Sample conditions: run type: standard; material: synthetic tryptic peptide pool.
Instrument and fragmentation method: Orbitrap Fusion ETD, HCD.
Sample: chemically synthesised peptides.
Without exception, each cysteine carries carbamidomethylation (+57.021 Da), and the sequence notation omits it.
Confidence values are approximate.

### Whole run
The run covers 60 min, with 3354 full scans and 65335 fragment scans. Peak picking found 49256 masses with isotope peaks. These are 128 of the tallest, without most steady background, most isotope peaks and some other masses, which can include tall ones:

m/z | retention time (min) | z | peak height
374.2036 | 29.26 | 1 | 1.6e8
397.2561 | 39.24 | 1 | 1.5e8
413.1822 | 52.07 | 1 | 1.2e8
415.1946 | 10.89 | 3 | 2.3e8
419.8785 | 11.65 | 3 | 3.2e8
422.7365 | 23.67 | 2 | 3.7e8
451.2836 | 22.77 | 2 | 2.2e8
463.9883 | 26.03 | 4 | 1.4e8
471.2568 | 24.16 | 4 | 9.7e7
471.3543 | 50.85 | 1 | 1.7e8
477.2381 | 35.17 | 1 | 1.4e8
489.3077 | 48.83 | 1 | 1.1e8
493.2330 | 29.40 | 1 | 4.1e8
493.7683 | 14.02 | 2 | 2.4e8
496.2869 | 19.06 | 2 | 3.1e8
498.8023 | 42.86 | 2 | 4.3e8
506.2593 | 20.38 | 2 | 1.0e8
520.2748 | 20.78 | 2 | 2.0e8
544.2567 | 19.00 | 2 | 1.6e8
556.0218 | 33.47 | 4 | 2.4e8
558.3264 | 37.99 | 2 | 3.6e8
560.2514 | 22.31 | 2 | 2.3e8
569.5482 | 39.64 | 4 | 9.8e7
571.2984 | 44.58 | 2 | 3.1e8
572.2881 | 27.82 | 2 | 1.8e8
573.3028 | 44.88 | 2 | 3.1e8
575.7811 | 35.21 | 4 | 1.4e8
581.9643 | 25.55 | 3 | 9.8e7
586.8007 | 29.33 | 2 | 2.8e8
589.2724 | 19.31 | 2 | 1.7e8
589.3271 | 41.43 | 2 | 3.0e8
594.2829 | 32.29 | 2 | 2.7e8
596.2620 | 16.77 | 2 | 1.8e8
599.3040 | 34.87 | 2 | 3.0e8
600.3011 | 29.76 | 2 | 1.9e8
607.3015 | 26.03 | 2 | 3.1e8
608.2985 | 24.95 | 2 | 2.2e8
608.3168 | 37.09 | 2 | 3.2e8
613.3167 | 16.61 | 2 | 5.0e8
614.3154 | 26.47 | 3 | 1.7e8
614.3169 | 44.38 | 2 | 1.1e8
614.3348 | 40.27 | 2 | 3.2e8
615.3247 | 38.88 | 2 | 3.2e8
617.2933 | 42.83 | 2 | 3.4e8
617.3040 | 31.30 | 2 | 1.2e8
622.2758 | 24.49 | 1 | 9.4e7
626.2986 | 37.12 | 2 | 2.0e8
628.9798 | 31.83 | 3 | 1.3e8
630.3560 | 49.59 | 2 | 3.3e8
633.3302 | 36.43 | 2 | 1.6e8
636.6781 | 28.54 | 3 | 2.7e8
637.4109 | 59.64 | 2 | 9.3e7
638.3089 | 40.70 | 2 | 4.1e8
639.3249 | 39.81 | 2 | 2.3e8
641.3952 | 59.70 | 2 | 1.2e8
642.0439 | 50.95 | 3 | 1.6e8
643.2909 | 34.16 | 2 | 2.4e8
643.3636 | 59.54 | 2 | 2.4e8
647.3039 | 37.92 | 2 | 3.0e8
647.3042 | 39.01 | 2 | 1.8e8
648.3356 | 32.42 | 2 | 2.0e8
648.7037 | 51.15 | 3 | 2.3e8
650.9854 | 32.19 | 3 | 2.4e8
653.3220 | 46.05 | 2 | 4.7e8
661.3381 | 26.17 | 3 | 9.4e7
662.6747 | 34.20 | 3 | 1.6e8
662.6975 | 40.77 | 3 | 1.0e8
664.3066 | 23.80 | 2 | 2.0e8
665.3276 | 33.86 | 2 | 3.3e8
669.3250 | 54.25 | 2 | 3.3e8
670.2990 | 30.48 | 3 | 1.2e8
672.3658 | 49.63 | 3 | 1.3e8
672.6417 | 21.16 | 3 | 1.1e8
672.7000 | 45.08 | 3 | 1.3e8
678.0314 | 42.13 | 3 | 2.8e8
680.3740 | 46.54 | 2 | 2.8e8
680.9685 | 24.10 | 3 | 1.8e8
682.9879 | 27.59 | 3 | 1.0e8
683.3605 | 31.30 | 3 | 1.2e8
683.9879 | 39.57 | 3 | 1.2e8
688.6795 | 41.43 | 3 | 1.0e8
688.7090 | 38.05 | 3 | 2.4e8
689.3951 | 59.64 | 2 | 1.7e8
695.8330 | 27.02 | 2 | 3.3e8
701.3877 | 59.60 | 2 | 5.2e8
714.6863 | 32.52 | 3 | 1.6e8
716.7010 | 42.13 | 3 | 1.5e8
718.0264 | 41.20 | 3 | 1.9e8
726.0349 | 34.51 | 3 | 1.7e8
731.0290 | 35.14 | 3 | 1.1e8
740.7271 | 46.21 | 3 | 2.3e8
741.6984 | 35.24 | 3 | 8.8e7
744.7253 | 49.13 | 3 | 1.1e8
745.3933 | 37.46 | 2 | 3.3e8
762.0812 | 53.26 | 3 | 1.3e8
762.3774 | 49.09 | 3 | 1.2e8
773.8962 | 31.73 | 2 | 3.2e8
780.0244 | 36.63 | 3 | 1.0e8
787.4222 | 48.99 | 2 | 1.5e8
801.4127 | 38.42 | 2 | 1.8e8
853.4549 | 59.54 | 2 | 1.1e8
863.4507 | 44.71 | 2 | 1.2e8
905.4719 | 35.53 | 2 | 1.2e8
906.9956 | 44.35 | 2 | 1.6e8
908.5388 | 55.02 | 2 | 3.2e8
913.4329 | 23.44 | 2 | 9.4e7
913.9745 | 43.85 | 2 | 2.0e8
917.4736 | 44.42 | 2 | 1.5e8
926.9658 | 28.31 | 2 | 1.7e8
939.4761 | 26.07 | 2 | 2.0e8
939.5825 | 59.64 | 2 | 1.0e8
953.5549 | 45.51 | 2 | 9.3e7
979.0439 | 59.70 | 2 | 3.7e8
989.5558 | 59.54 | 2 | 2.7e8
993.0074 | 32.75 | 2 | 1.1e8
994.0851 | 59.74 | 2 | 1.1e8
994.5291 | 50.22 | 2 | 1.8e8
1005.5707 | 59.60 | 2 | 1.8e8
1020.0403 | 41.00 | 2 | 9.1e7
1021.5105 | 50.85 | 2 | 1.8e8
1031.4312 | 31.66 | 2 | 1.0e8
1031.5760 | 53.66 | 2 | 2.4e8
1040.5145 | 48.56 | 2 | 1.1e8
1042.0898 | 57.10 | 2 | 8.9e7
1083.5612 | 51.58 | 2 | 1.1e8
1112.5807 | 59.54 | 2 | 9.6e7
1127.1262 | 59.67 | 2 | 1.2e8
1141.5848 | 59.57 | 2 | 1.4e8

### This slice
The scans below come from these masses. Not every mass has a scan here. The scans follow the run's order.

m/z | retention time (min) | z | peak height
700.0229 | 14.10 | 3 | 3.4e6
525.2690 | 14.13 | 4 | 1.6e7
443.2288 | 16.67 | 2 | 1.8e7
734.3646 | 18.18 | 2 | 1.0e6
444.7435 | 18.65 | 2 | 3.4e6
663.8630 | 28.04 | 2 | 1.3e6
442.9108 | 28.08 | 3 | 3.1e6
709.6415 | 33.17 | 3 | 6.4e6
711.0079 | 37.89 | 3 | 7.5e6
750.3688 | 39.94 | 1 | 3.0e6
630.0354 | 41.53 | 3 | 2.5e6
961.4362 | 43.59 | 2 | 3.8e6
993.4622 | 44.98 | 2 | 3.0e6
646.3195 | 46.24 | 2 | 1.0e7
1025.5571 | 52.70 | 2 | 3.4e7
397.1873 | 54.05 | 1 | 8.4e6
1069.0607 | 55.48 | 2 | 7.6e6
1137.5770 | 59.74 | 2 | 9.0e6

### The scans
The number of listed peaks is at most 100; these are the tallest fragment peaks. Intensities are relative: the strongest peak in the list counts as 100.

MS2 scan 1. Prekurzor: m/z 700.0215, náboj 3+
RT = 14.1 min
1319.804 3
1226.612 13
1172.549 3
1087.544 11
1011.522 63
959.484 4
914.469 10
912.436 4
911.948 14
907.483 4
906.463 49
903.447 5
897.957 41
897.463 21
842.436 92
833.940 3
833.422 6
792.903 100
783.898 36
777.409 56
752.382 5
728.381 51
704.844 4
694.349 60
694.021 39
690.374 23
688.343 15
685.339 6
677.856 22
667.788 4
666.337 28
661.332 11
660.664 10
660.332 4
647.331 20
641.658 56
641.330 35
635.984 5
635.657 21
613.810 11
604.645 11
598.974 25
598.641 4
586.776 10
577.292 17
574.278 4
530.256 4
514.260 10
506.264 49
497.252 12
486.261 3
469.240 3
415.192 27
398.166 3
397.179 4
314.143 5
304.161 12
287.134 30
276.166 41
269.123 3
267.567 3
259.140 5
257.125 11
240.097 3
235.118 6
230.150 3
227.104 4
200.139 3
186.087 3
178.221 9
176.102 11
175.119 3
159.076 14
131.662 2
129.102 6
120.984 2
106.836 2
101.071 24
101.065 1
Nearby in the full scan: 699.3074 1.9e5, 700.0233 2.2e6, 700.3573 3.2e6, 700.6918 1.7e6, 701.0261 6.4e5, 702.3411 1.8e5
Candidate: TGQQVETKSQPHSLATETR [high]
Annotation: {"y(1)": 175.119, "y(2)": 276.166, "y(5)": 577.292, "y(6)": 690.374, "y(7)": 777.409, "y(8)": 914.469, "y(9)": 1011.522, "y(11)": 1226.612, "y(11)(2+)": 613.810, "y(12)(2+)": 677.856, "y(13)(2+)": 728.381, "y(14)(2+)": 792.903, "y(15)(2+)": 842.436, "y(16)(2+)": 906.463, "y(16)(3+)": 604.645, "y(17)(3+)": 647.331, "y(18)(3+)": 666.337, "b(2)": 159.076, "b(3)": 287.134, "b(4)": 415.192, "b(5)": 514.260, "b(9)": 959.484, "b(10)": 1087.544, "b(12)(2+)": 661.332, "b(13)(2+)": 704.844, "b(17)(2+)": 911.948, "y(14)-H2O(2+)": 783.898, "y(15)-H2O(2+)": 833.422, "y(16)-NH3(2+)": 897.957, "b(3)-H2O": 269.123, "b(4)-H2O": 397.179, "b(4)-NH3": 398.166, "b(14)-H2O(2+)": 752.382, "a(3)": 259.140, "a(5)": 486.261, "precursor-H2O(3+)": 694.021, "precursor-NH3(3+)": 694.349, "int. GQ": 186.087, "int. TK": 230.150, "int. PH": 235.118, "int. QQ": 257.125, "int. GQQ": 314.143, "Imm-Q": 101.071, "b(17)(2+) M+1": 912.436}

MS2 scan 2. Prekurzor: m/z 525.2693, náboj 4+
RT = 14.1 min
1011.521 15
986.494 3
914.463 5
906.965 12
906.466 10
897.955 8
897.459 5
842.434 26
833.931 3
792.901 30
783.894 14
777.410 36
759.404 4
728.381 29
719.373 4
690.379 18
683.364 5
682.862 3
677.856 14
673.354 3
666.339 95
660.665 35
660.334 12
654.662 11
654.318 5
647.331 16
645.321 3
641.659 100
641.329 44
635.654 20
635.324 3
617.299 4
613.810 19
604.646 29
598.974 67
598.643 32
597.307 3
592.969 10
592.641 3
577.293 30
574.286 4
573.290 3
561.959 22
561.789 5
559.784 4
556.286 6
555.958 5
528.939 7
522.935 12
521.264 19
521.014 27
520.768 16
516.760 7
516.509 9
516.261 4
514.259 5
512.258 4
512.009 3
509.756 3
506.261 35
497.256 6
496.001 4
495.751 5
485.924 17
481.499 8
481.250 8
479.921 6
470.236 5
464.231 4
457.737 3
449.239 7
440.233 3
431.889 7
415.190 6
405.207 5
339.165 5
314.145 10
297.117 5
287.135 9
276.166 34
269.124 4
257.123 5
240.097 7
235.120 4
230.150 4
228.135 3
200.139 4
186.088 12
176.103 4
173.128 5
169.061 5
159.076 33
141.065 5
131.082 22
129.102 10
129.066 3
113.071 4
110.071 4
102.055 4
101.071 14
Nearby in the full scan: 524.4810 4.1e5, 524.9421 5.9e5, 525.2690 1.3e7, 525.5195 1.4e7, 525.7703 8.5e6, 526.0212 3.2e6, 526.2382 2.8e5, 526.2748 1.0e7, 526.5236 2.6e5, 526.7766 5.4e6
Same neutral mass as scan 1, at another charge and at about the same time. Recurring here: that scan's y(12)(2+), y(13)(2+), y(14)(2+), y(15)(2+), y(16)(2+), y(16)(3+), y(17)(3+) and y(18)(3+).
Candidate: TGQQVETKSQPHSLATETR [high]
Annotation: {"y(2)": 276.166, "y(3)": 405.207, "y(4)": 506.261, "y(5)": 577.293, "y(6)": 690.379, "y(7)": 777.410, "y(8)": 914.463, "y(8)(2+)": 457.737, "y(9)": 1011.521, "y(11)(2+)": 613.810, "y(12)(2+)": 677.856, "y(13)(2+)": 728.381, "y(13)(3+)": 485.924, "y(14)(2+)": 792.901, "y(14)(3+)": 528.939, "y(15)(2+)": 842.434, "y(15)(3+)": 561.959, "y(16)(2+)": 906.466, "y(16)(3+)": 604.646, "y(17)(3+)": 647.331, "y(18)(3+)": 666.339, "b(2)": 159.076, "b(3)": 287.135, "b(4)": 415.190, "b(5)": 514.259, "b(13)(3+)": 470.236, "y(6)-NH3": 673.354, "y(7)-H2O": 759.404, "y(9)-H2O(2+)": 497.256, "y(13)-H2O(2+)": 719.373, "y(14)-H2O(2+)": 783.894, "y(15)-NH3(2+)": 833.931, "y(16)-NH3(2+)": 897.955, "b(2)-H2O": 141.065, "b(3)-H2O": 269.124, "a(2)": 131.082, "precursor-H2O(4+)": 520.768, "precursor-NH3(4+)": 521.014, "int. GQ": 186.088, "int. QV-CO": 200.139, "int. QV": 228.135, "int. TK": 230.150, "int. PH": 235.120, "int. QQ": 257.123, "int. GQQ": 314.145, "Imm-Q": 101.071, "Imm-E": 102.055, "Imm-H": 110.071, "precursor-NH3(4+) M+1": 521.264, "y(16)(2+) M+1": 906.965}

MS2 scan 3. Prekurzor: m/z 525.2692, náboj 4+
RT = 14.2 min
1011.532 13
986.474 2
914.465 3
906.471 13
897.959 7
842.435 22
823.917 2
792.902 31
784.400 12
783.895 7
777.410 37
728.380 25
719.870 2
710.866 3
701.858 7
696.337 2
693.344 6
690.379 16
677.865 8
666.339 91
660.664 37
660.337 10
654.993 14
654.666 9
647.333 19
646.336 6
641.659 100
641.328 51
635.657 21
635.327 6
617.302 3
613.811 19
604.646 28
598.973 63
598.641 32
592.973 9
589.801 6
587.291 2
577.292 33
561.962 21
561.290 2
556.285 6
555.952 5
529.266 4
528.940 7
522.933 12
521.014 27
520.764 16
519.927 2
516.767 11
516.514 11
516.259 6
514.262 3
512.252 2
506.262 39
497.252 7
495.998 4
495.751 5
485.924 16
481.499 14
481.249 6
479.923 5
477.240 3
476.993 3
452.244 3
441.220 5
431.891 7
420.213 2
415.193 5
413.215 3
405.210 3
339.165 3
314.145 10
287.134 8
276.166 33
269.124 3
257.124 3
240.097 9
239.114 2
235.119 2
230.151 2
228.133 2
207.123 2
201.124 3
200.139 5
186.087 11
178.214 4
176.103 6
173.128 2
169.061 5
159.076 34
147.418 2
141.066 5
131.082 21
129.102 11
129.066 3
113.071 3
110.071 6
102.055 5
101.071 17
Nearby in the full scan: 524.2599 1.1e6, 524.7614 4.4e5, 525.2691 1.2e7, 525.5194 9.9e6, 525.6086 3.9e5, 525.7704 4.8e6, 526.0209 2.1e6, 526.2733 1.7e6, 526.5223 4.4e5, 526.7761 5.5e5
The same precursor as scan 2 and at about the same time. The peaks in common include that scan's y(14)(2+), y(14)(3+), y(15)(2+), y(15)(3+), y(16)(2+), y(16)(3+), y(17)(3+) and y(18)(3+).
Candidate: TGQQVETKSQPHSLATETR [high]
Annotation: {"y(2)": 276.166, "y(3)": 405.210, "y(4)": 506.262, "y(5)": 577.292, "y(6)": 690.379, "y(7)": 777.410, "y(8)": 914.465, "y(9)": 1011.532, "y(11)(2+)": 613.811, "y(12)(2+)": 677.865, "y(12)(3+)": 452.244, "y(13)(2+)": 728.380, "y(13)(3+)": 485.924, "y(14)(2+)": 792.902, "y(14)(3+)": 528.940, "y(15)(2+)": 842.435, "y(15)(3+)": 561.962, "y(16)(2+)": 906.471, "y(16)(3+)": 604.646, "y(17)(3+)": 647.333, "y(18)(3+)": 666.339, "b(2)": 159.076, "b(3)": 287.134, "b(4)": 415.193, "b(5)": 514.262, "b(12)(3+)": 441.220, "y(10)-H2O(2+)": 561.290, "y(13)-NH3(2+)": 719.870, "y(14)-H2O(2+)": 783.895, "y(16)-NH3(2+)": 897.959, "b(2)-H2O": 141.066, "b(3)-H2O": 269.124, "b(13)-NH3(2+)": 696.337, "a(2)": 131.082, "precursor-H2O(4+)": 520.764, "precursor-NH3(4+)": 521.014, "int. SL-CO": 173.128, "int. GQ": 186.087, "int. QV-CO": 200.139, "int. SL": 201.124, "int. PH-CO": 207.123, "int. QV": 228.133, "int. TK": 230.151, "int. PH": 235.119, "int. QQ": 257.124, "int. GQQ": 314.145, "int. GQQV": 413.215, "Imm-Q": 101.071, "Imm-E": 102.055, "Imm-H": 110.071, "y(14)(3+) M+1": 529.266, "y(14)-H2O(2+) M+1": 784.400}

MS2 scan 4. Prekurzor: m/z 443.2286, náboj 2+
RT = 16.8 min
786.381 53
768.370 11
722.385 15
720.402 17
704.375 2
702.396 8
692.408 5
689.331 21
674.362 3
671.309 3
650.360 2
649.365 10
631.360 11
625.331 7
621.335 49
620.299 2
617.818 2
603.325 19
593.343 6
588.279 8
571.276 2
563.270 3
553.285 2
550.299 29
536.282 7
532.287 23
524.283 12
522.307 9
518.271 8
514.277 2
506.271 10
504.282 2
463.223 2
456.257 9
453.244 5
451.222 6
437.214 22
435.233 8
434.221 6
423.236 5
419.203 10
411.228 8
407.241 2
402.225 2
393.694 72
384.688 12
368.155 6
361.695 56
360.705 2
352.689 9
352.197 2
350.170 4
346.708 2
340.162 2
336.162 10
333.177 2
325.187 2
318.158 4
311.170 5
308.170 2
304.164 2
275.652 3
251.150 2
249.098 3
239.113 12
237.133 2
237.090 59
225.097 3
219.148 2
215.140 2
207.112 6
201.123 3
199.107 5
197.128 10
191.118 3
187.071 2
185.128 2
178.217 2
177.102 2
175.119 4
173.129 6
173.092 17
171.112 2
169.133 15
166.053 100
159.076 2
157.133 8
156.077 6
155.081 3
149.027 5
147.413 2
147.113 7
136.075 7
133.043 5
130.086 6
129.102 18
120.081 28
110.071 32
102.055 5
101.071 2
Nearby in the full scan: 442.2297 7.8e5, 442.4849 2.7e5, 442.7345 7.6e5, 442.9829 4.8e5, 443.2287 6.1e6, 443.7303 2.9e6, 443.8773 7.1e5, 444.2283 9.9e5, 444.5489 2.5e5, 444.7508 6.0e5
Candidate: VPTHTLAM[Oxidation] [high]
Annotation: {"y(1)": 166.053, "y(2)": 237.090, "y(3)": 350.170, "y(4)": 451.222, "y(5)": 588.279, "y(6)": 689.331, "y(7)": 786.381, "y(7)(2+)": 393.694, "b(2)": 197.128, "b(4)": 435.233, "b(5)": 536.282, "b(6)": 649.365, "b(6)(2+)": 325.187, "b(7)": 720.402, "b(7)(2+)": 360.705, "y(1)-CH4SO": 102.055, "y(2)-CH4SO": 173.092, "y(5)-CH4SO": 524.283, "y(6)-CH4SO": 625.331, "y(6)-H2O(2+)": 336.162, "y(7)-CH4SO": 722.385, "y(7)-H2O": 768.370, "y(7)-CH4SO(2+)": 361.695, "y(7)-H2O(2+)": 384.688, "b(5)-H2O": 518.271, "b(6)-H2O": 631.360, "b(7)-H2O": 702.396, "a(2)": 169.133, "a(4)": 407.241, "a(7)": 692.408, "precursor-CH4SO(2+)": 411.228, "precursor-H2O(2+)": 434.221, "int. LA-CO": 157.133, "int. PT-CO": 171.112, "int. LA": 185.128, "int. PT": 199.107, "int. TL": 215.140, "int. TH": 239.113, "int. THT": 340.162, "int. HTL": 352.197, "int. HTLA": 423.236, "int. PTHT": 437.214, "int. THTL": 453.244, "int. PTHTL": 550.299, "int. PTHTLA": 621.335, "Imm-H": 110.071, "b(6) M+1": 650.360}

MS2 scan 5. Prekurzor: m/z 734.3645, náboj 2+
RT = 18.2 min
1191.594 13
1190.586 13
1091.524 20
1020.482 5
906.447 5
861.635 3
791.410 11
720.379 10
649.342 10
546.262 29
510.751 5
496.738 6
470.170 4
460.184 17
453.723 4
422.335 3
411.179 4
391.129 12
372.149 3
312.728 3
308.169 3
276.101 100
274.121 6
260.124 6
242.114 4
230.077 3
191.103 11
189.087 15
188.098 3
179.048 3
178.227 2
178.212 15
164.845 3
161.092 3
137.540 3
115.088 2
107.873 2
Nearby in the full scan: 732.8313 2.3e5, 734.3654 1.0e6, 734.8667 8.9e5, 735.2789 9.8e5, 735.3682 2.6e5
Candidate: VAHNQVAADNAVSTA [high]
Annotation: {"y(2)": 191.103, "b(3)": 308.169, "b(6)": 649.342, "b(7)": 720.379, "b(8)": 791.410, "b(9)": 906.447, "b(9)(2+)": 453.723, "b(10)": 1020.482, "b(10)(2+)": 510.751, "b(11)": 1091.524, "b(11)(2+)": 546.262, "b(12)": 1190.586, "y(3)-H2O": 260.124, "int. AADN": 372.149, "b(12) M+1": 1191.594}

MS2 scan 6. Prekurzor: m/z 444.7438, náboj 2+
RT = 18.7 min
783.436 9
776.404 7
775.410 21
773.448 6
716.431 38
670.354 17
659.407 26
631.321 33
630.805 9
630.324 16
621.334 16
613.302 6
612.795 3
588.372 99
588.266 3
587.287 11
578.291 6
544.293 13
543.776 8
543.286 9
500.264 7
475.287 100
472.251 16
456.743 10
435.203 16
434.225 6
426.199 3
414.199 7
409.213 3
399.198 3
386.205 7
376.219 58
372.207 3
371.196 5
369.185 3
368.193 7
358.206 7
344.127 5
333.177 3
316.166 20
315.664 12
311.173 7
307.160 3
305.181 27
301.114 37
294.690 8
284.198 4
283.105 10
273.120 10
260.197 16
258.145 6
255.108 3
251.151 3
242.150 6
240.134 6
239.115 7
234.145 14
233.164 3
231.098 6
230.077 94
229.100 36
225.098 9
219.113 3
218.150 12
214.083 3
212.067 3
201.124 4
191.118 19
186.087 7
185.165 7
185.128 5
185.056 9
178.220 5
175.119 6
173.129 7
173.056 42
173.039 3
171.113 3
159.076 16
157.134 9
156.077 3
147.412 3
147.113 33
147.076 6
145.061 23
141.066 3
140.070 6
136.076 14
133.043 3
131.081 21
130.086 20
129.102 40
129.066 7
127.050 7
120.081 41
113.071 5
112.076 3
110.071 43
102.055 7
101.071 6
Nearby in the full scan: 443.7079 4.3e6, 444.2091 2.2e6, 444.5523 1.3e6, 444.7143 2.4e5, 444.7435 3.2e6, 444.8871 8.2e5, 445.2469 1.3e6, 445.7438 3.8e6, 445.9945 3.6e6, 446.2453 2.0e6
Candidate: DGGALVASAK [high]
Annotation: {"y(1)": 147.113, "y(2)": 218.150, "y(3)": 305.181, "y(4)": 376.219, "y(5)": 475.287, "y(6)": 588.372, "y(6)(2+)": 294.690, "y(7)": 659.407, "y(8)": 716.431, "y(9)": 773.448, "b(2)": 173.056, "b(3)": 230.077, "b(4)": 301.114, "b(5)": 414.199, "y(1)-H2O": 129.102, "y(1)-NH3": 130.086, "y(2)-NH3": 201.124, "y(4)-H2O": 358.206, "b(3)-H2O": 212.067, "b(4)-H2O": 283.105, "a(2)": 145.061, "a(4)": 273.120, "a(5)": 386.205, "int. GA-CO": 101.071, "int. GA": 129.066, "int. AS-CO": 131.081, "int. AS-H2O": 141.066, "int. AL-CO": 157.134, "int. AS": 159.076, "int. VA": 171.113, "int. AL": 185.128, "int. GGA": 186.087, "int. VAS-H2O": 240.134, "int. GAL": 242.150, "int. VAS": 258.145, "int. ALV": 284.198}

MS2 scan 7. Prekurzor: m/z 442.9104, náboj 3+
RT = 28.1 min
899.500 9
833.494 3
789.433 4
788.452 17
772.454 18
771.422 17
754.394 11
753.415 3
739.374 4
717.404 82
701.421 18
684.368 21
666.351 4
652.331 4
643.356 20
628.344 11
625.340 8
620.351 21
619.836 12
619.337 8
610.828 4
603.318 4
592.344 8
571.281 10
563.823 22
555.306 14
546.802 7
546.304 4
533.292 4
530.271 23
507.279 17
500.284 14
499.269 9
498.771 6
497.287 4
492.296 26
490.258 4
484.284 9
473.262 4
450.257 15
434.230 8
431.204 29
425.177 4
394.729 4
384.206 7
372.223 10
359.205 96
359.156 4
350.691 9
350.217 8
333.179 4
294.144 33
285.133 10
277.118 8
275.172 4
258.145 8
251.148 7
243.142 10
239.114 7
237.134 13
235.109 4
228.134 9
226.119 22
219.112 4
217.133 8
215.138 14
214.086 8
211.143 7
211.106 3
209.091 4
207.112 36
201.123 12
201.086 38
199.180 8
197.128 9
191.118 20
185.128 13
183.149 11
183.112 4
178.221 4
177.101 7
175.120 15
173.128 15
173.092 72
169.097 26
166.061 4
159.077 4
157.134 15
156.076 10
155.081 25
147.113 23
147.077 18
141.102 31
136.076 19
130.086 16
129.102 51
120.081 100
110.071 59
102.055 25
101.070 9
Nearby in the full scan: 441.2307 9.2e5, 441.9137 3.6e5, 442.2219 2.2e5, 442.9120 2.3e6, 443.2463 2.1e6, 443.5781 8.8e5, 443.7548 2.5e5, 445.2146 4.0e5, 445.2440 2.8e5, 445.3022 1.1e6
Candidate: AELNKQIVHFQ [high]
Annotation: {"y(1)": 147.077, "y(2)": 294.144, "y(3)": 431.204, "y(4)": 530.271, "y(5)": 643.356, "y(6)": 771.422, "y(7)": 899.500, "y(7)(2+)": 450.257, "y(8)(2+)": 507.279, "y(9)(2+)": 563.823, "y(10)(2+)": 628.344, "b(2)": 201.086, "b(6)": 684.368, "y(2)-NH3": 277.118, "y(6)-NH3": 754.394, "y(8)-NH3(2+)": 498.771, "y(9)-NH3(2+)": 555.306, "y(10)-H2O(2+)": 619.337, "y(10)-NH3(2+)": 619.836, "b(6)-H2O": 666.351, "a(2)": 173.092, "int. IVH": 350.217, "int. VHF": 384.206, "int. LNKQ": 484.284, "int. IVHF": 497.287, "Imm-Q": 101.070, "Imm-E": 102.055, "Imm-H": 110.071, "Imm-F": 120.081}

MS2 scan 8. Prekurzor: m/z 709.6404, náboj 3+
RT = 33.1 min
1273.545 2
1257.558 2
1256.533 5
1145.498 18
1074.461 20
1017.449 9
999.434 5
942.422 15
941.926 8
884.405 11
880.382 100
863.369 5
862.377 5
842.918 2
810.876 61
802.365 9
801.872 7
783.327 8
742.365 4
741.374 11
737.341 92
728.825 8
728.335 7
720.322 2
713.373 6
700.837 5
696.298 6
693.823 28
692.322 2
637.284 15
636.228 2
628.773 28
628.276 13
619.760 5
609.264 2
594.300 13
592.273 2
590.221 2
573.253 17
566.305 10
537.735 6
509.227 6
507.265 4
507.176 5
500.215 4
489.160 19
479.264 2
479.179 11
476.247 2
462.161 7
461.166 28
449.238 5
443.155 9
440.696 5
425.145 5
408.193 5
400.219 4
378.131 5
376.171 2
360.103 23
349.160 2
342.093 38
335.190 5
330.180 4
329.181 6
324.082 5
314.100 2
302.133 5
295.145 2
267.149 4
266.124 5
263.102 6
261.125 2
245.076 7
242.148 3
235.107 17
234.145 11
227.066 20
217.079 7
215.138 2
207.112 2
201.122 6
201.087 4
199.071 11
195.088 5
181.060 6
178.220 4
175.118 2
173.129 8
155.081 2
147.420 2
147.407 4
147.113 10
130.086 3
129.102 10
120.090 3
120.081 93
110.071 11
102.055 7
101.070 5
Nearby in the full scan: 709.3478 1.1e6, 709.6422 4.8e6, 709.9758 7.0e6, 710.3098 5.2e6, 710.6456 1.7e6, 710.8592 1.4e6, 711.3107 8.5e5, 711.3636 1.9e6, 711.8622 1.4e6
Candidate: EDDFFSLQAGHPSSCNTSK [high]
Annotation: {"y(1)": 147.113, "y(2)": 234.145, "y(3)": 335.190, "y(4)": 449.238, "y(5)": 609.264, "y(6)": 696.298, "y(7)": 783.327, "y(8)": 880.382, "y(8)(2+)": 440.696, "y(9)": 1017.449, "y(9)(2+)": 509.227, "y(10)": 1074.461, "y(10)(2+)": 537.735, "y(11)": 1145.498, "y(11)(2+)": 573.253, "y(12)": 1273.545, "y(12)(2+)": 637.284, "y(13)(2+)": 693.823, "y(14)(2+)": 737.341, "y(15)(2+)": 810.876, "y(16)(2+)": 884.405, "y(17)(2+)": 941.926, "y(18)(2+)": 999.434, "b(2)": 245.076, "b(3)": 360.103, "b(4)": 507.176, "y(1)-H2O": 129.102, "y(1)-NH3": 130.086, "y(8)-H2O": 862.377, "y(9)-H2O(2+)": 500.215, "y(12)-NH3": 1256.533, "y(12)-H2O(2+)": 628.276, "y(12)-NH3(2+)": 628.773, "y(14)-H2O(2+)": 728.335, "y(14)-NH3(2+)": 728.825, "y(15)-H2O(2+)": 801.872, "y(15)-NH3(2+)": 802.365, "b(2)-H2O": 227.066, "b(3)-H2O": 342.093, "b(4)-H2O": 489.160, "b(5)-H2O": 636.228, "a(1)": 102.055, "a(2)": 217.079, "a(4)": 479.179, "int. SL-CO": 173.129, "int. GH": 195.088, "int. SL": 201.122, "int. FS-CO": 207.112, "int. FS": 235.107, "int. LQ": 242.148, "int. DF": 263.102, "int. AGH": 266.124, "int. FF-CO": 267.149, "int. FF": 295.145, "int. SLQ": 329.181, "int. DDF": 378.131, "int. SLQA": 400.219, "int. FSLQ": 476.247, "Imm-Q": 101.070, "Imm-H": 110.071, "Imm-F": 120.081, "y(8)-H2O M+1": 863.369, "y(17)(2+) M+1": 942.422}

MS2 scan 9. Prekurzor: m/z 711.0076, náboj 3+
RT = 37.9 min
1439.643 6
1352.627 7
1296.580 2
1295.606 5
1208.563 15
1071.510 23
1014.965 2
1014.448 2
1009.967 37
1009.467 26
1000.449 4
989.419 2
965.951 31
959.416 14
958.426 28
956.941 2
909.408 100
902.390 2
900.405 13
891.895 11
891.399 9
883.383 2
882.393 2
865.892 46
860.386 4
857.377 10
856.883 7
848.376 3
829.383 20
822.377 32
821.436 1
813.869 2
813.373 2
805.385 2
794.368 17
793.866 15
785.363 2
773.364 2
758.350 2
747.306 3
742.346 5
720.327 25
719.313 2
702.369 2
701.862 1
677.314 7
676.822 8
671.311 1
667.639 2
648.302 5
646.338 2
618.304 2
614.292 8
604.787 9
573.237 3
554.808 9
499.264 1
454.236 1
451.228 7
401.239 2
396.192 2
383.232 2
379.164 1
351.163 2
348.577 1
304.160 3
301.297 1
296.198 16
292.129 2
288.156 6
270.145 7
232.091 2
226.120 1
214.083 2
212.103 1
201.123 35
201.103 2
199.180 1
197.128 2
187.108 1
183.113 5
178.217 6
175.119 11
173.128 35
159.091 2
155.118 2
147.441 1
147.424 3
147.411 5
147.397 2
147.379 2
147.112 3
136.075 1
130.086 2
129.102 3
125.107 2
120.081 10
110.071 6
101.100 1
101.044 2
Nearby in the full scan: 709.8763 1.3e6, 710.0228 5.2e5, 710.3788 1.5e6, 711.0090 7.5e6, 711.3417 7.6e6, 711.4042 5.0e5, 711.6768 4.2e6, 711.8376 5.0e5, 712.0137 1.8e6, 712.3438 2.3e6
Candidate: LSISSGFSGSHLESQYFER [high]
Annotation: {"y(1)": 175.119, "y(2)": 304.160, "y(3)": 451.228, "y(3)(2+)": 226.120, "y(4)": 614.292, "y(5)": 742.346, "y(6)": 829.383, "y(7)": 958.426, "y(8)": 1071.510, "y(9)": 1208.563, "y(9)(2+)": 604.787, "y(10)": 1295.606, "y(10)(2+)": 648.302, "y(11)": 1352.627, "y(11)(2+)": 676.822, "y(12)": 1439.643, "y(12)(2+)": 720.327, "y(13)(2+)": 793.866, "y(14)(2+)": 822.377, "y(15)(2+)": 865.892, "y(16)(2+)": 909.408, "y(17)(2+)": 965.951, "y(18)(2+)": 1009.467, "b(2)": 201.123, "b(4)": 401.239, "y(14)-H2O(2+)": 813.373, "y(14)-NH3(2+)": 813.869, "y(15)-H2O(2+)": 856.883, "y(15)-NH3(2+)": 857.377, "y(16)-H2O(2+)": 900.405, "y(17)-H2O(2+)": 956.941, "y(18)-H2O(2+)": 1000.449, "b(2)-H2O": 183.113, "b(3)-H2O": 296.198, "b(4)-H2O": 383.232, "a(2)": 173.128, "int. SSG-H2O": 214.083, "int. SSG": 232.091, "int. SIS-H2O": 270.145, "int. SIS": 288.156, "int. QY": 292.129, "int. SQY": 379.164, "Imm-H": 110.071, "Imm-F": 120.081, "Imm-Y": 136.075, "y(11)(2+) M+1": 677.314, "y(13)(2+) M+1": 794.368, "y(7) M+1": 959.416, "y(18)(2+) M+1": 1009.967}

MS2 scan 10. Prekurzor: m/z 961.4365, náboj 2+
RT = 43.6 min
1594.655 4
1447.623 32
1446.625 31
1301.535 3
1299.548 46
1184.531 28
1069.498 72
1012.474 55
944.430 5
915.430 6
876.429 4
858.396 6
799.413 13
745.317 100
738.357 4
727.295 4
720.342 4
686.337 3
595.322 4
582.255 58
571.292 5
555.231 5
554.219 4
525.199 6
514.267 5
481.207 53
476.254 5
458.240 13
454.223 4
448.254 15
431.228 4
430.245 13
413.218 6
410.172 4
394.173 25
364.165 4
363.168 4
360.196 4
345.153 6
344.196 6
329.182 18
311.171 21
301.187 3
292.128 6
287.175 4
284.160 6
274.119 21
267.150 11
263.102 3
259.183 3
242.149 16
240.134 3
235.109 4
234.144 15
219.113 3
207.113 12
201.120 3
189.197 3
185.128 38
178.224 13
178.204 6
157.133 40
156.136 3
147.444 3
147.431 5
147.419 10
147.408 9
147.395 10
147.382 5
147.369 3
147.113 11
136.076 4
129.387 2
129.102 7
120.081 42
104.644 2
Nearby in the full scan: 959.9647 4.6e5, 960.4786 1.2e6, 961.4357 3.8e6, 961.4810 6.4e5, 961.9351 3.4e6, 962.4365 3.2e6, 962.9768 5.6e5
Candidate: ALGSFFDDGPGIYTSCSK [high]
Annotation: {"y(1)": 147.113, "y(2)": 234.144, "y(3)": 394.173, "y(4)": 481.207, "y(5)": 582.255, "y(6)": 745.317, "y(7)": 858.396, "y(8)": 915.430, "y(9)": 1012.474, "y(10)": 1069.498, "y(11)": 1184.531, "y(12)": 1299.548, "y(13)": 1446.625, "b(2)": 185.128, "b(3)": 242.149, "b(4)": 329.182, "b(5)": 476.254, "y(1)-H2O": 129.102, "b(4)-H2O": 311.171, "b(5)-H2O": 458.240, "b(7)-H2O": 720.342, "a(2)": 157.133, "a(4)": 301.187, "a(5)": 448.254, "int. SF-CO": 207.113, "int. SF": 235.109, "int. FD": 263.102, "int. GSF-H2O": 274.119, "int. GSF": 292.128, "int. FFD": 410.172, "int. PGIY": 431.228, "int. FFDD": 525.199, "Imm-F": 120.081, "Imm-Y": 136.076, "y(13) M+1": 1447.623}

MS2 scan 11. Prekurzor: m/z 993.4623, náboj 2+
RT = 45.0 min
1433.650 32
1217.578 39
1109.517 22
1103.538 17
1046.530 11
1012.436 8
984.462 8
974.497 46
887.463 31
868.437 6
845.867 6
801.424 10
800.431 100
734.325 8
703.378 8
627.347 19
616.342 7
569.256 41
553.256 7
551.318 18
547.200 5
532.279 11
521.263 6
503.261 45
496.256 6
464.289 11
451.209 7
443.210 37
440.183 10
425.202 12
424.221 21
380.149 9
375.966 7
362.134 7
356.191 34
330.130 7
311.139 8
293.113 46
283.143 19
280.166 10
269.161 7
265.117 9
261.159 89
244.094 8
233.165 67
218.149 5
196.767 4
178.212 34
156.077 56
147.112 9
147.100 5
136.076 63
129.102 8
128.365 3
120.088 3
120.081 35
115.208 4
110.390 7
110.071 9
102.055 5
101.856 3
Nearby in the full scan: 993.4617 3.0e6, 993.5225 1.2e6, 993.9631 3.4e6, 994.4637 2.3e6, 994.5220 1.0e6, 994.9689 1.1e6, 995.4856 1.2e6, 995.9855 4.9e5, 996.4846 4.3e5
Candidate: IFYESENESSPSIFSIH [high]
Annotation: {"y(1)": 156.077, "y(2)": 269.161, "y(3)": 356.191, "y(4)": 503.261, "y(5)": 616.342, "y(6)": 703.378, "y(7)": 800.431, "y(8)": 887.463, "y(9)": 974.497, "y(10)": 1103.538, "y(11)": 1217.578, "y(13)": 1433.650, "b(2)": 261.159, "b(3)": 424.221, "b(4)": 553.256, "b(8)": 1012.436, "a(2)": 233.165, "precursor-H2O(2+)": 984.462, "int. EN": 244.094, "int. YE-CO": 265.117, "int. FY-CO": 283.143, "int. YE": 293.113, "int. FY": 311.139, "int. YES-H2O": 362.134, "int. YES": 380.149, "int. FYE": 440.183, "int. PSIFS": 532.279, "Imm-E": 102.055, "Imm-H": 110.071, "Imm-F": 120.081, "Imm-Y": 136.076, "y(7) M+1": 801.424}

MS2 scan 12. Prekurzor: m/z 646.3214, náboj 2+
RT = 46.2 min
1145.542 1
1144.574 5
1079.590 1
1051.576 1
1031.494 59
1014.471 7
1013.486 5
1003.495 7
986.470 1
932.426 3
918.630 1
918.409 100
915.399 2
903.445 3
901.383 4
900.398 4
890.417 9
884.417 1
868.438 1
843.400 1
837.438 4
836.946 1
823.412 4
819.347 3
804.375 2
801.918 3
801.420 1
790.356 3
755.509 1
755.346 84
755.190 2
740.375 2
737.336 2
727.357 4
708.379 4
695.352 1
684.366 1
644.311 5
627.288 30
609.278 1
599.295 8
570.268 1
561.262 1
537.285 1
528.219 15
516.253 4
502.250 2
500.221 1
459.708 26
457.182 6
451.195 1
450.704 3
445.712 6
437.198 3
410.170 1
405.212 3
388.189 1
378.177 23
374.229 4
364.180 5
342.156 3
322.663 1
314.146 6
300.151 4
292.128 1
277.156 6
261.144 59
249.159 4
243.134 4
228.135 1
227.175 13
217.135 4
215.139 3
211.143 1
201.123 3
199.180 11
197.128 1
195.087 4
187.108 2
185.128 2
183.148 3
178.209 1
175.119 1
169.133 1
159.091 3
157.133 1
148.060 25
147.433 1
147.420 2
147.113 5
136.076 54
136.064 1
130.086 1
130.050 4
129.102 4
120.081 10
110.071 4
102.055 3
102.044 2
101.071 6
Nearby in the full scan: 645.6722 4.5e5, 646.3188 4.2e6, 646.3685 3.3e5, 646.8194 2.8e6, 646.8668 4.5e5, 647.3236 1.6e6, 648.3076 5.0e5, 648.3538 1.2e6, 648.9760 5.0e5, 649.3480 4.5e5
Candidate: GHFDAVQYLLE [high]
Annotation: {"y(1)": 148.060, "y(2)": 261.144, "y(3)": 374.229, "y(4)": 537.285, "b(2)": 195.087, "b(3)": 342.156, "b(4)": 457.182, "b(5)": 528.219, "b(6)": 627.288, "b(6)(2+)": 314.146, "b(7)": 755.346, "b(7)(2+)": 378.177, "b(8)": 918.409, "b(8)(2+)": 459.708, "b(9)": 1031.494, "b(9)(2+)": 516.253, "b(10)": 1144.574, "y(1)-H2O": 130.050, "y(2)-H2O": 243.134, "b(6)-H2O": 609.278, "b(7)-H2O": 737.336, "b(8)-H2O": 900.398, "b(8)-NH3": 901.383, "b(8)-H2O(2+)": 450.704, "b(8)-NH3(2+)": 451.195, "b(9)-H2O": 1013.486, "b(9)-NH3": 1014.471, "a(5)": 500.221, "a(6)": 599.295, "a(7)": 727.357, "a(8)": 890.417, "a(9)": 1003.495, "int. LL-CO": 199.180, "int. LL": 227.175, "int. VQ": 228.135, "int. YL-CO": 249.159, "int. YL": 277.156, "int. QY": 292.128, "int. QYL": 405.212, "Imm-Q": 101.071, "Imm-E": 102.055, "Imm-H": 110.071, "Imm-F": 120.081, "Imm-Y": 136.076}

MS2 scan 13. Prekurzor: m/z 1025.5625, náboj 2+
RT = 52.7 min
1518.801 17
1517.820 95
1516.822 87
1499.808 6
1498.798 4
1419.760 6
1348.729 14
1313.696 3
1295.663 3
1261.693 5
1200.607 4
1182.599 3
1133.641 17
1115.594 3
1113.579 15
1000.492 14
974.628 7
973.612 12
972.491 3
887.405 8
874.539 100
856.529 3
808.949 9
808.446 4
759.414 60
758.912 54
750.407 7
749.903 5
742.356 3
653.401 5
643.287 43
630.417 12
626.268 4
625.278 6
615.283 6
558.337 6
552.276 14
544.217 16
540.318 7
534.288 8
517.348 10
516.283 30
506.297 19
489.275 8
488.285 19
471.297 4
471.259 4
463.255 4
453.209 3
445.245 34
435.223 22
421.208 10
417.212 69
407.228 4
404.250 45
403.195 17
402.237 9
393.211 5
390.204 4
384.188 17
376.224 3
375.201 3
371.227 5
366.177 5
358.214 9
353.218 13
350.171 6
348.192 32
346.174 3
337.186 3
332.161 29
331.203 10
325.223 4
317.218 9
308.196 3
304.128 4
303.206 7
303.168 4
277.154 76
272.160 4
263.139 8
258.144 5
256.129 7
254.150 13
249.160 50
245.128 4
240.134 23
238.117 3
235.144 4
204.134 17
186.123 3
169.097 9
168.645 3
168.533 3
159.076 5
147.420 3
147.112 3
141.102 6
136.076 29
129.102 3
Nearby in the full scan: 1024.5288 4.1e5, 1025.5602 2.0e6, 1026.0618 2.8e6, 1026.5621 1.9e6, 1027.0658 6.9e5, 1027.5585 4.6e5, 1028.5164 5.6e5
Candidate: YLASVPASQCVPFLISLGK [fairly high]
Annotation: {"y(1)": 147.112, "y(2)": 204.134, "y(3)": 317.218, "y(4)": 404.250, "y(6)": 630.417, "y(8)": 874.539, "y(9)": 973.612, "y(10)": 1133.641, "y(11)": 1261.693, "y(12)": 1348.729, "y(13)": 1419.760, "y(14)": 1516.822, "y(14)(2+)": 758.912, "y(15)(2+)": 808.446, "b(2)": 277.154, "b(3)": 348.192, "b(4)": 435.223, "b(5)": 534.288, "y(1)-H2O": 129.102, "y(2)-H2O": 186.123, "y(8)-H2O": 856.529, "y(14)-H2O": 1498.798, "y(14)-H2O(2+)": 749.903, "b(4)-H2O": 417.212, "b(5)-H2O": 516.283, "a(2)": 249.160, "a(4)": 407.228, "a(5)": 506.297, "int. PA-CO": 141.102, "int. AS": 159.076, "int. PA": 169.097, "int. PAS-H2O": 238.117, "int. ASV-H2O": 240.134, "int. PF": 245.128, "int. LAS-H2O": 254.150, "int. PAS": 256.129, "int. ASV": 258.144, "int. LAS": 272.160, "int. PFL": 358.214, "int. LASV": 371.227, "int. PASQ": 384.188, "int. PFLI": 471.297, "int. PASQC": 544.217, "int. PASQCV": 643.287, "Imm-Y": 136.076, "y(14)-H2O(2+) M+1": 750.407, "y(14)(2+) M+1": 759.414, "y(9) M+1": 974.628, "y(14)-H2O M+1": 1499.808, "y(14) M+1": 1517.820, "y(14) M+2": 1518.801}

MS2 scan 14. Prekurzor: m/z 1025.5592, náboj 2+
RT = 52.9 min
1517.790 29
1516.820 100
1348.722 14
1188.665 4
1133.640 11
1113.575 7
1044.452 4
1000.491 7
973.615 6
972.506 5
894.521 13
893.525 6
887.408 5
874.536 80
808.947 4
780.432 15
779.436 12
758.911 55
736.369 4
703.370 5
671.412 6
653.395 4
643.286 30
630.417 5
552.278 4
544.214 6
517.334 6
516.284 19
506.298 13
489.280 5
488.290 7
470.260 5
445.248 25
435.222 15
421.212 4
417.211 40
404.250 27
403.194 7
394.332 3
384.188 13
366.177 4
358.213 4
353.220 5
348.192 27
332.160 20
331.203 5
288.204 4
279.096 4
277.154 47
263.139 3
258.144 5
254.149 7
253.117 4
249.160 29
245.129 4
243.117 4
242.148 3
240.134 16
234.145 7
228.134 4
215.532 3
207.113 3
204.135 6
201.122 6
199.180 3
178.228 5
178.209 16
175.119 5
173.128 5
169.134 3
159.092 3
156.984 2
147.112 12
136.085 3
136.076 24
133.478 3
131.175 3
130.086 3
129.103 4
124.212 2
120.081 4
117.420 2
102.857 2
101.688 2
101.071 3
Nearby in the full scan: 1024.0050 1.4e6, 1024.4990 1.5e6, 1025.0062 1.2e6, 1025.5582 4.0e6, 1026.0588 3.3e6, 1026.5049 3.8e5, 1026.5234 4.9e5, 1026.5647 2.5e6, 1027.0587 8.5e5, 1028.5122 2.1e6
Same precursor as scan 13 and at about the same time. The peaks in common include that scan's y(4), y(6), y(8), y(9), y(10), y(12), y(14) and y(14)(2+).
Candidate: YLASVPASQCVPFLISLGK [high]
Annotation: {"y(1)": 147.112, "y(2)": 204.135, "y(4)": 404.250, "y(5)": 517.334, "y(6)": 630.417, "y(8)": 874.536, "y(9)": 973.615, "y(10)": 1133.640, "y(12)": 1348.722, "y(14)": 1516.820, "y(14)(2+)": 758.911, "b(2)": 277.154, "b(3)": 348.192, "b(4)": 435.222, "y(1)-H2O": 129.103, "y(1)-NH3": 130.086, "b(4)-H2O": 417.211, "b(5)-H2O": 516.284, "a(2)": 249.160, "int. IS-CO": 173.128, "int. IS": 201.122, "int. ASV-H2O": 240.134, "int. PF": 245.129, "int. ASV": 258.144, "int. PFL": 358.213, "int. PASQ": 384.188, "int. PASQC": 544.214, "int. PASQCV": 643.286, "int. PFLISL": 671.412, "Imm-Q": 101.071, "Imm-F": 120.081, "Imm-Y": 136.076}

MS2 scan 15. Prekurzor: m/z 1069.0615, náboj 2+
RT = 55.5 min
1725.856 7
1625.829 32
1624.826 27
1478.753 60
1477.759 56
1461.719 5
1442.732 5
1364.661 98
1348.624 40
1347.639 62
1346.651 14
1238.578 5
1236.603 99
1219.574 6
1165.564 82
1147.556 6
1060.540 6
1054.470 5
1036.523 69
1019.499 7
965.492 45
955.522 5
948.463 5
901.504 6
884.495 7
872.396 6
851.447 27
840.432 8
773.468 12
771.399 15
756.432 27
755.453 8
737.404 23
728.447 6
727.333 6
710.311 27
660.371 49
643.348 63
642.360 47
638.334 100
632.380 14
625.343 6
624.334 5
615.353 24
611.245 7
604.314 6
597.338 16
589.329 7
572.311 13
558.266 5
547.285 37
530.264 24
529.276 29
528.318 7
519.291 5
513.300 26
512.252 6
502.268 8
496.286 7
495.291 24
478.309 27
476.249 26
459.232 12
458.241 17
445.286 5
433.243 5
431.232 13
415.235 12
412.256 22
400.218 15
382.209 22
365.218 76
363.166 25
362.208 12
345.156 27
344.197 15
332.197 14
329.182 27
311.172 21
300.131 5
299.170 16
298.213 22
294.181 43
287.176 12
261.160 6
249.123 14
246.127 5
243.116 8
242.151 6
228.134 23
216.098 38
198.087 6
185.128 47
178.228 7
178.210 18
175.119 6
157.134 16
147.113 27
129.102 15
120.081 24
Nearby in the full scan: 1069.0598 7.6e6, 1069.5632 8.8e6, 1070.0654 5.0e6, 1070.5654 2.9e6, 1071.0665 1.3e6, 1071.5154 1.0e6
Candidate: ALNTFIIQAEANNVCIAFK [high]
Annotation: {"y(1)": 147.113, "y(2)": 294.181, "y(3)": 365.218, "y(4)": 478.309, "y(5)": 638.334, "y(6)": 737.404, "y(7)": 851.447, "y(8)": 965.492, "y(9)": 1036.523, "y(10)": 1165.564, "y(11)": 1236.603, "y(12)": 1364.661, "y(13)": 1477.759, "b(2)": 185.128, "b(3)": 299.170, "b(4)": 400.218, "b(5)": 547.285, "b(6)": 660.371, "b(8)": 901.504, "y(1)-H2O": 129.102, "y(8)-NH3": 948.463, "y(9)-NH3": 1019.499, "y(10)-H2O": 1147.556, "y(11)-NH3": 1219.574, "y(12)-H2O": 1346.651, "y(12)-NH3": 1347.639, "b(4)-H2O": 382.209, "b(5)-H2O": 529.276, "b(5)-NH3": 530.264, "b(6)-H2O": 642.360, "b(6)-NH3": 643.348, "b(7)-H2O": 755.453, "b(7)-NH3": 756.432, "b(8)-NH3": 884.495, "b(9)-NH3": 955.522, "a(2)": 157.134, "a(5)": 519.291, "a(6)": 632.380, "precursor-NH3(2+)": 1060.540, "int. NT-H2O": 198.087, "int. NT": 216.098, "int. LN": 228.134, "int. IQ": 242.151, "int. TF": 249.123, "int. FI": 261.160, "int. ANN": 300.131, "int. LNT-H2O": 311.172, "int. LNT": 329.182, "int. IAF": 332.197, "int. TFI-H2O": 344.197, "int. CIA": 345.156, "int. TFI": 362.208, "int. NTF": 363.166, "int. LNTF": 476.249, "Imm-F": 120.081, "y(12)-NH3 M+1": 1348.624, "y(13) M+1": 1478.753}

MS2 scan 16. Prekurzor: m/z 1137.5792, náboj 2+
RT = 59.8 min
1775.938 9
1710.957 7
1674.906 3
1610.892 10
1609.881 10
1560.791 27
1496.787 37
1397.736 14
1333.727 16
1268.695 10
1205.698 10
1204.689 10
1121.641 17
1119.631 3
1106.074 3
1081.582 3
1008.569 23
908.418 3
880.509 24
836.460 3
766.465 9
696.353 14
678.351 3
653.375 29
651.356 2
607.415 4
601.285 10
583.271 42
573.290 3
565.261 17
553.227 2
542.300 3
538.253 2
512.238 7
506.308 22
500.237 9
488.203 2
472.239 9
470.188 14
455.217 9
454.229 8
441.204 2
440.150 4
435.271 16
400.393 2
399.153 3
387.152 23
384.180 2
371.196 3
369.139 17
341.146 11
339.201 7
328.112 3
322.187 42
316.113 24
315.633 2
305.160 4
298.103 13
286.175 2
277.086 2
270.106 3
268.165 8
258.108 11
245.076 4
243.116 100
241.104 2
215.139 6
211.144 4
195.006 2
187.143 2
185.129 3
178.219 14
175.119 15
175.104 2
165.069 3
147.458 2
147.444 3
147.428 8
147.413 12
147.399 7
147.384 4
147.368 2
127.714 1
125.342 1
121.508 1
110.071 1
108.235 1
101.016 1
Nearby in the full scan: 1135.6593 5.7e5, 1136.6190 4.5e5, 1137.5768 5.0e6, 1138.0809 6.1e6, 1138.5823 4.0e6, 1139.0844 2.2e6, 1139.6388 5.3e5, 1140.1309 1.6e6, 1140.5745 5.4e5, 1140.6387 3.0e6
Candidate: EDAALTIYEM[Oxidation]LQNIFAIFR [high]
Annotation: {"y(1)": 175.119, "y(2)": 322.187, "y(3)": 435.271, "y(4)": 506.308, "y(5)": 653.375, "y(6)": 766.465, "y(7)": 880.509, "y(8)": 1008.569, "y(9)": 1121.641, "y(10)": 1268.695, "y(11)": 1397.736, "y(12)": 1560.791, "b(2)": 245.076, "b(3)": 316.113, "b(4)": 387.152, "b(5)": 500.237, "b(6)": 601.285, "y(2)-NH3": 305.160, "y(10)-CH4SO": 1204.689, "y(11)-CH4SO": 1333.727, "y(12)-CH4SO": 1496.787, "y(13)-CH4SO": 1609.881, "b(3)-H2O": 298.103, "b(4)-H2O": 369.139, "b(6)-H2O": 583.271, "b(7)-H2O": 696.353, "a(5)": 472.239, "a(6)": 573.290, "int. AL": 185.129, "int. LT-CO": 187.143, "int. LT": 215.139, "int. DAA": 258.108, "int. ALT-H2O": 268.165, "int. EM[Oxidation]": 277.086, "int. ALT": 286.175, "int. DAAL": 371.196, "int. YEM[Oxidation]": 440.150, "int. IYEM[Oxidation]": 553.227, "y(10)-CH4SO M+1": 1205.698, "y(13)-CH4SO M+1": 1610.892}

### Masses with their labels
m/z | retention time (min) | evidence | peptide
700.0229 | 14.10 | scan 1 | TGQQVETKSQPHSLATETR
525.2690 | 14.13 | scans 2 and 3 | TGQQVETKSQPHSLATETR
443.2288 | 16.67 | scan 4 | VPTHTLAM[Oxidation]
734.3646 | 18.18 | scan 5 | VAHNQVAADNAVSTA
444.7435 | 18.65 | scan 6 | DGGALVASAK
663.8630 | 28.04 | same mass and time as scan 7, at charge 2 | AELNKQIVHFQ
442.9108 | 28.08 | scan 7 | AELNKQIVHFQ
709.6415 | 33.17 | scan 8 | EDDFFSLQAGHPSSCNTSK
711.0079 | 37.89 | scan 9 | LSISSGFSGSHLESQYFER
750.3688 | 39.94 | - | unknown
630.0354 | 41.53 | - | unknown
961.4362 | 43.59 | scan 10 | ALGSFFDDGPGIYTSCSK
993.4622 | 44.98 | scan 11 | IFYESENESSPSIFSIH
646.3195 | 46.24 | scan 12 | GHFDAVQYLLE
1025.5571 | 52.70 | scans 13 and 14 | YLASVPASQCVPFLISLGK
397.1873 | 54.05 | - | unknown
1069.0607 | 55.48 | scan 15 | ALNTFIIQAEANNVCIAFK
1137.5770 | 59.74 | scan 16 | EDAALTIYEM[Oxidation]LQNIFAIFR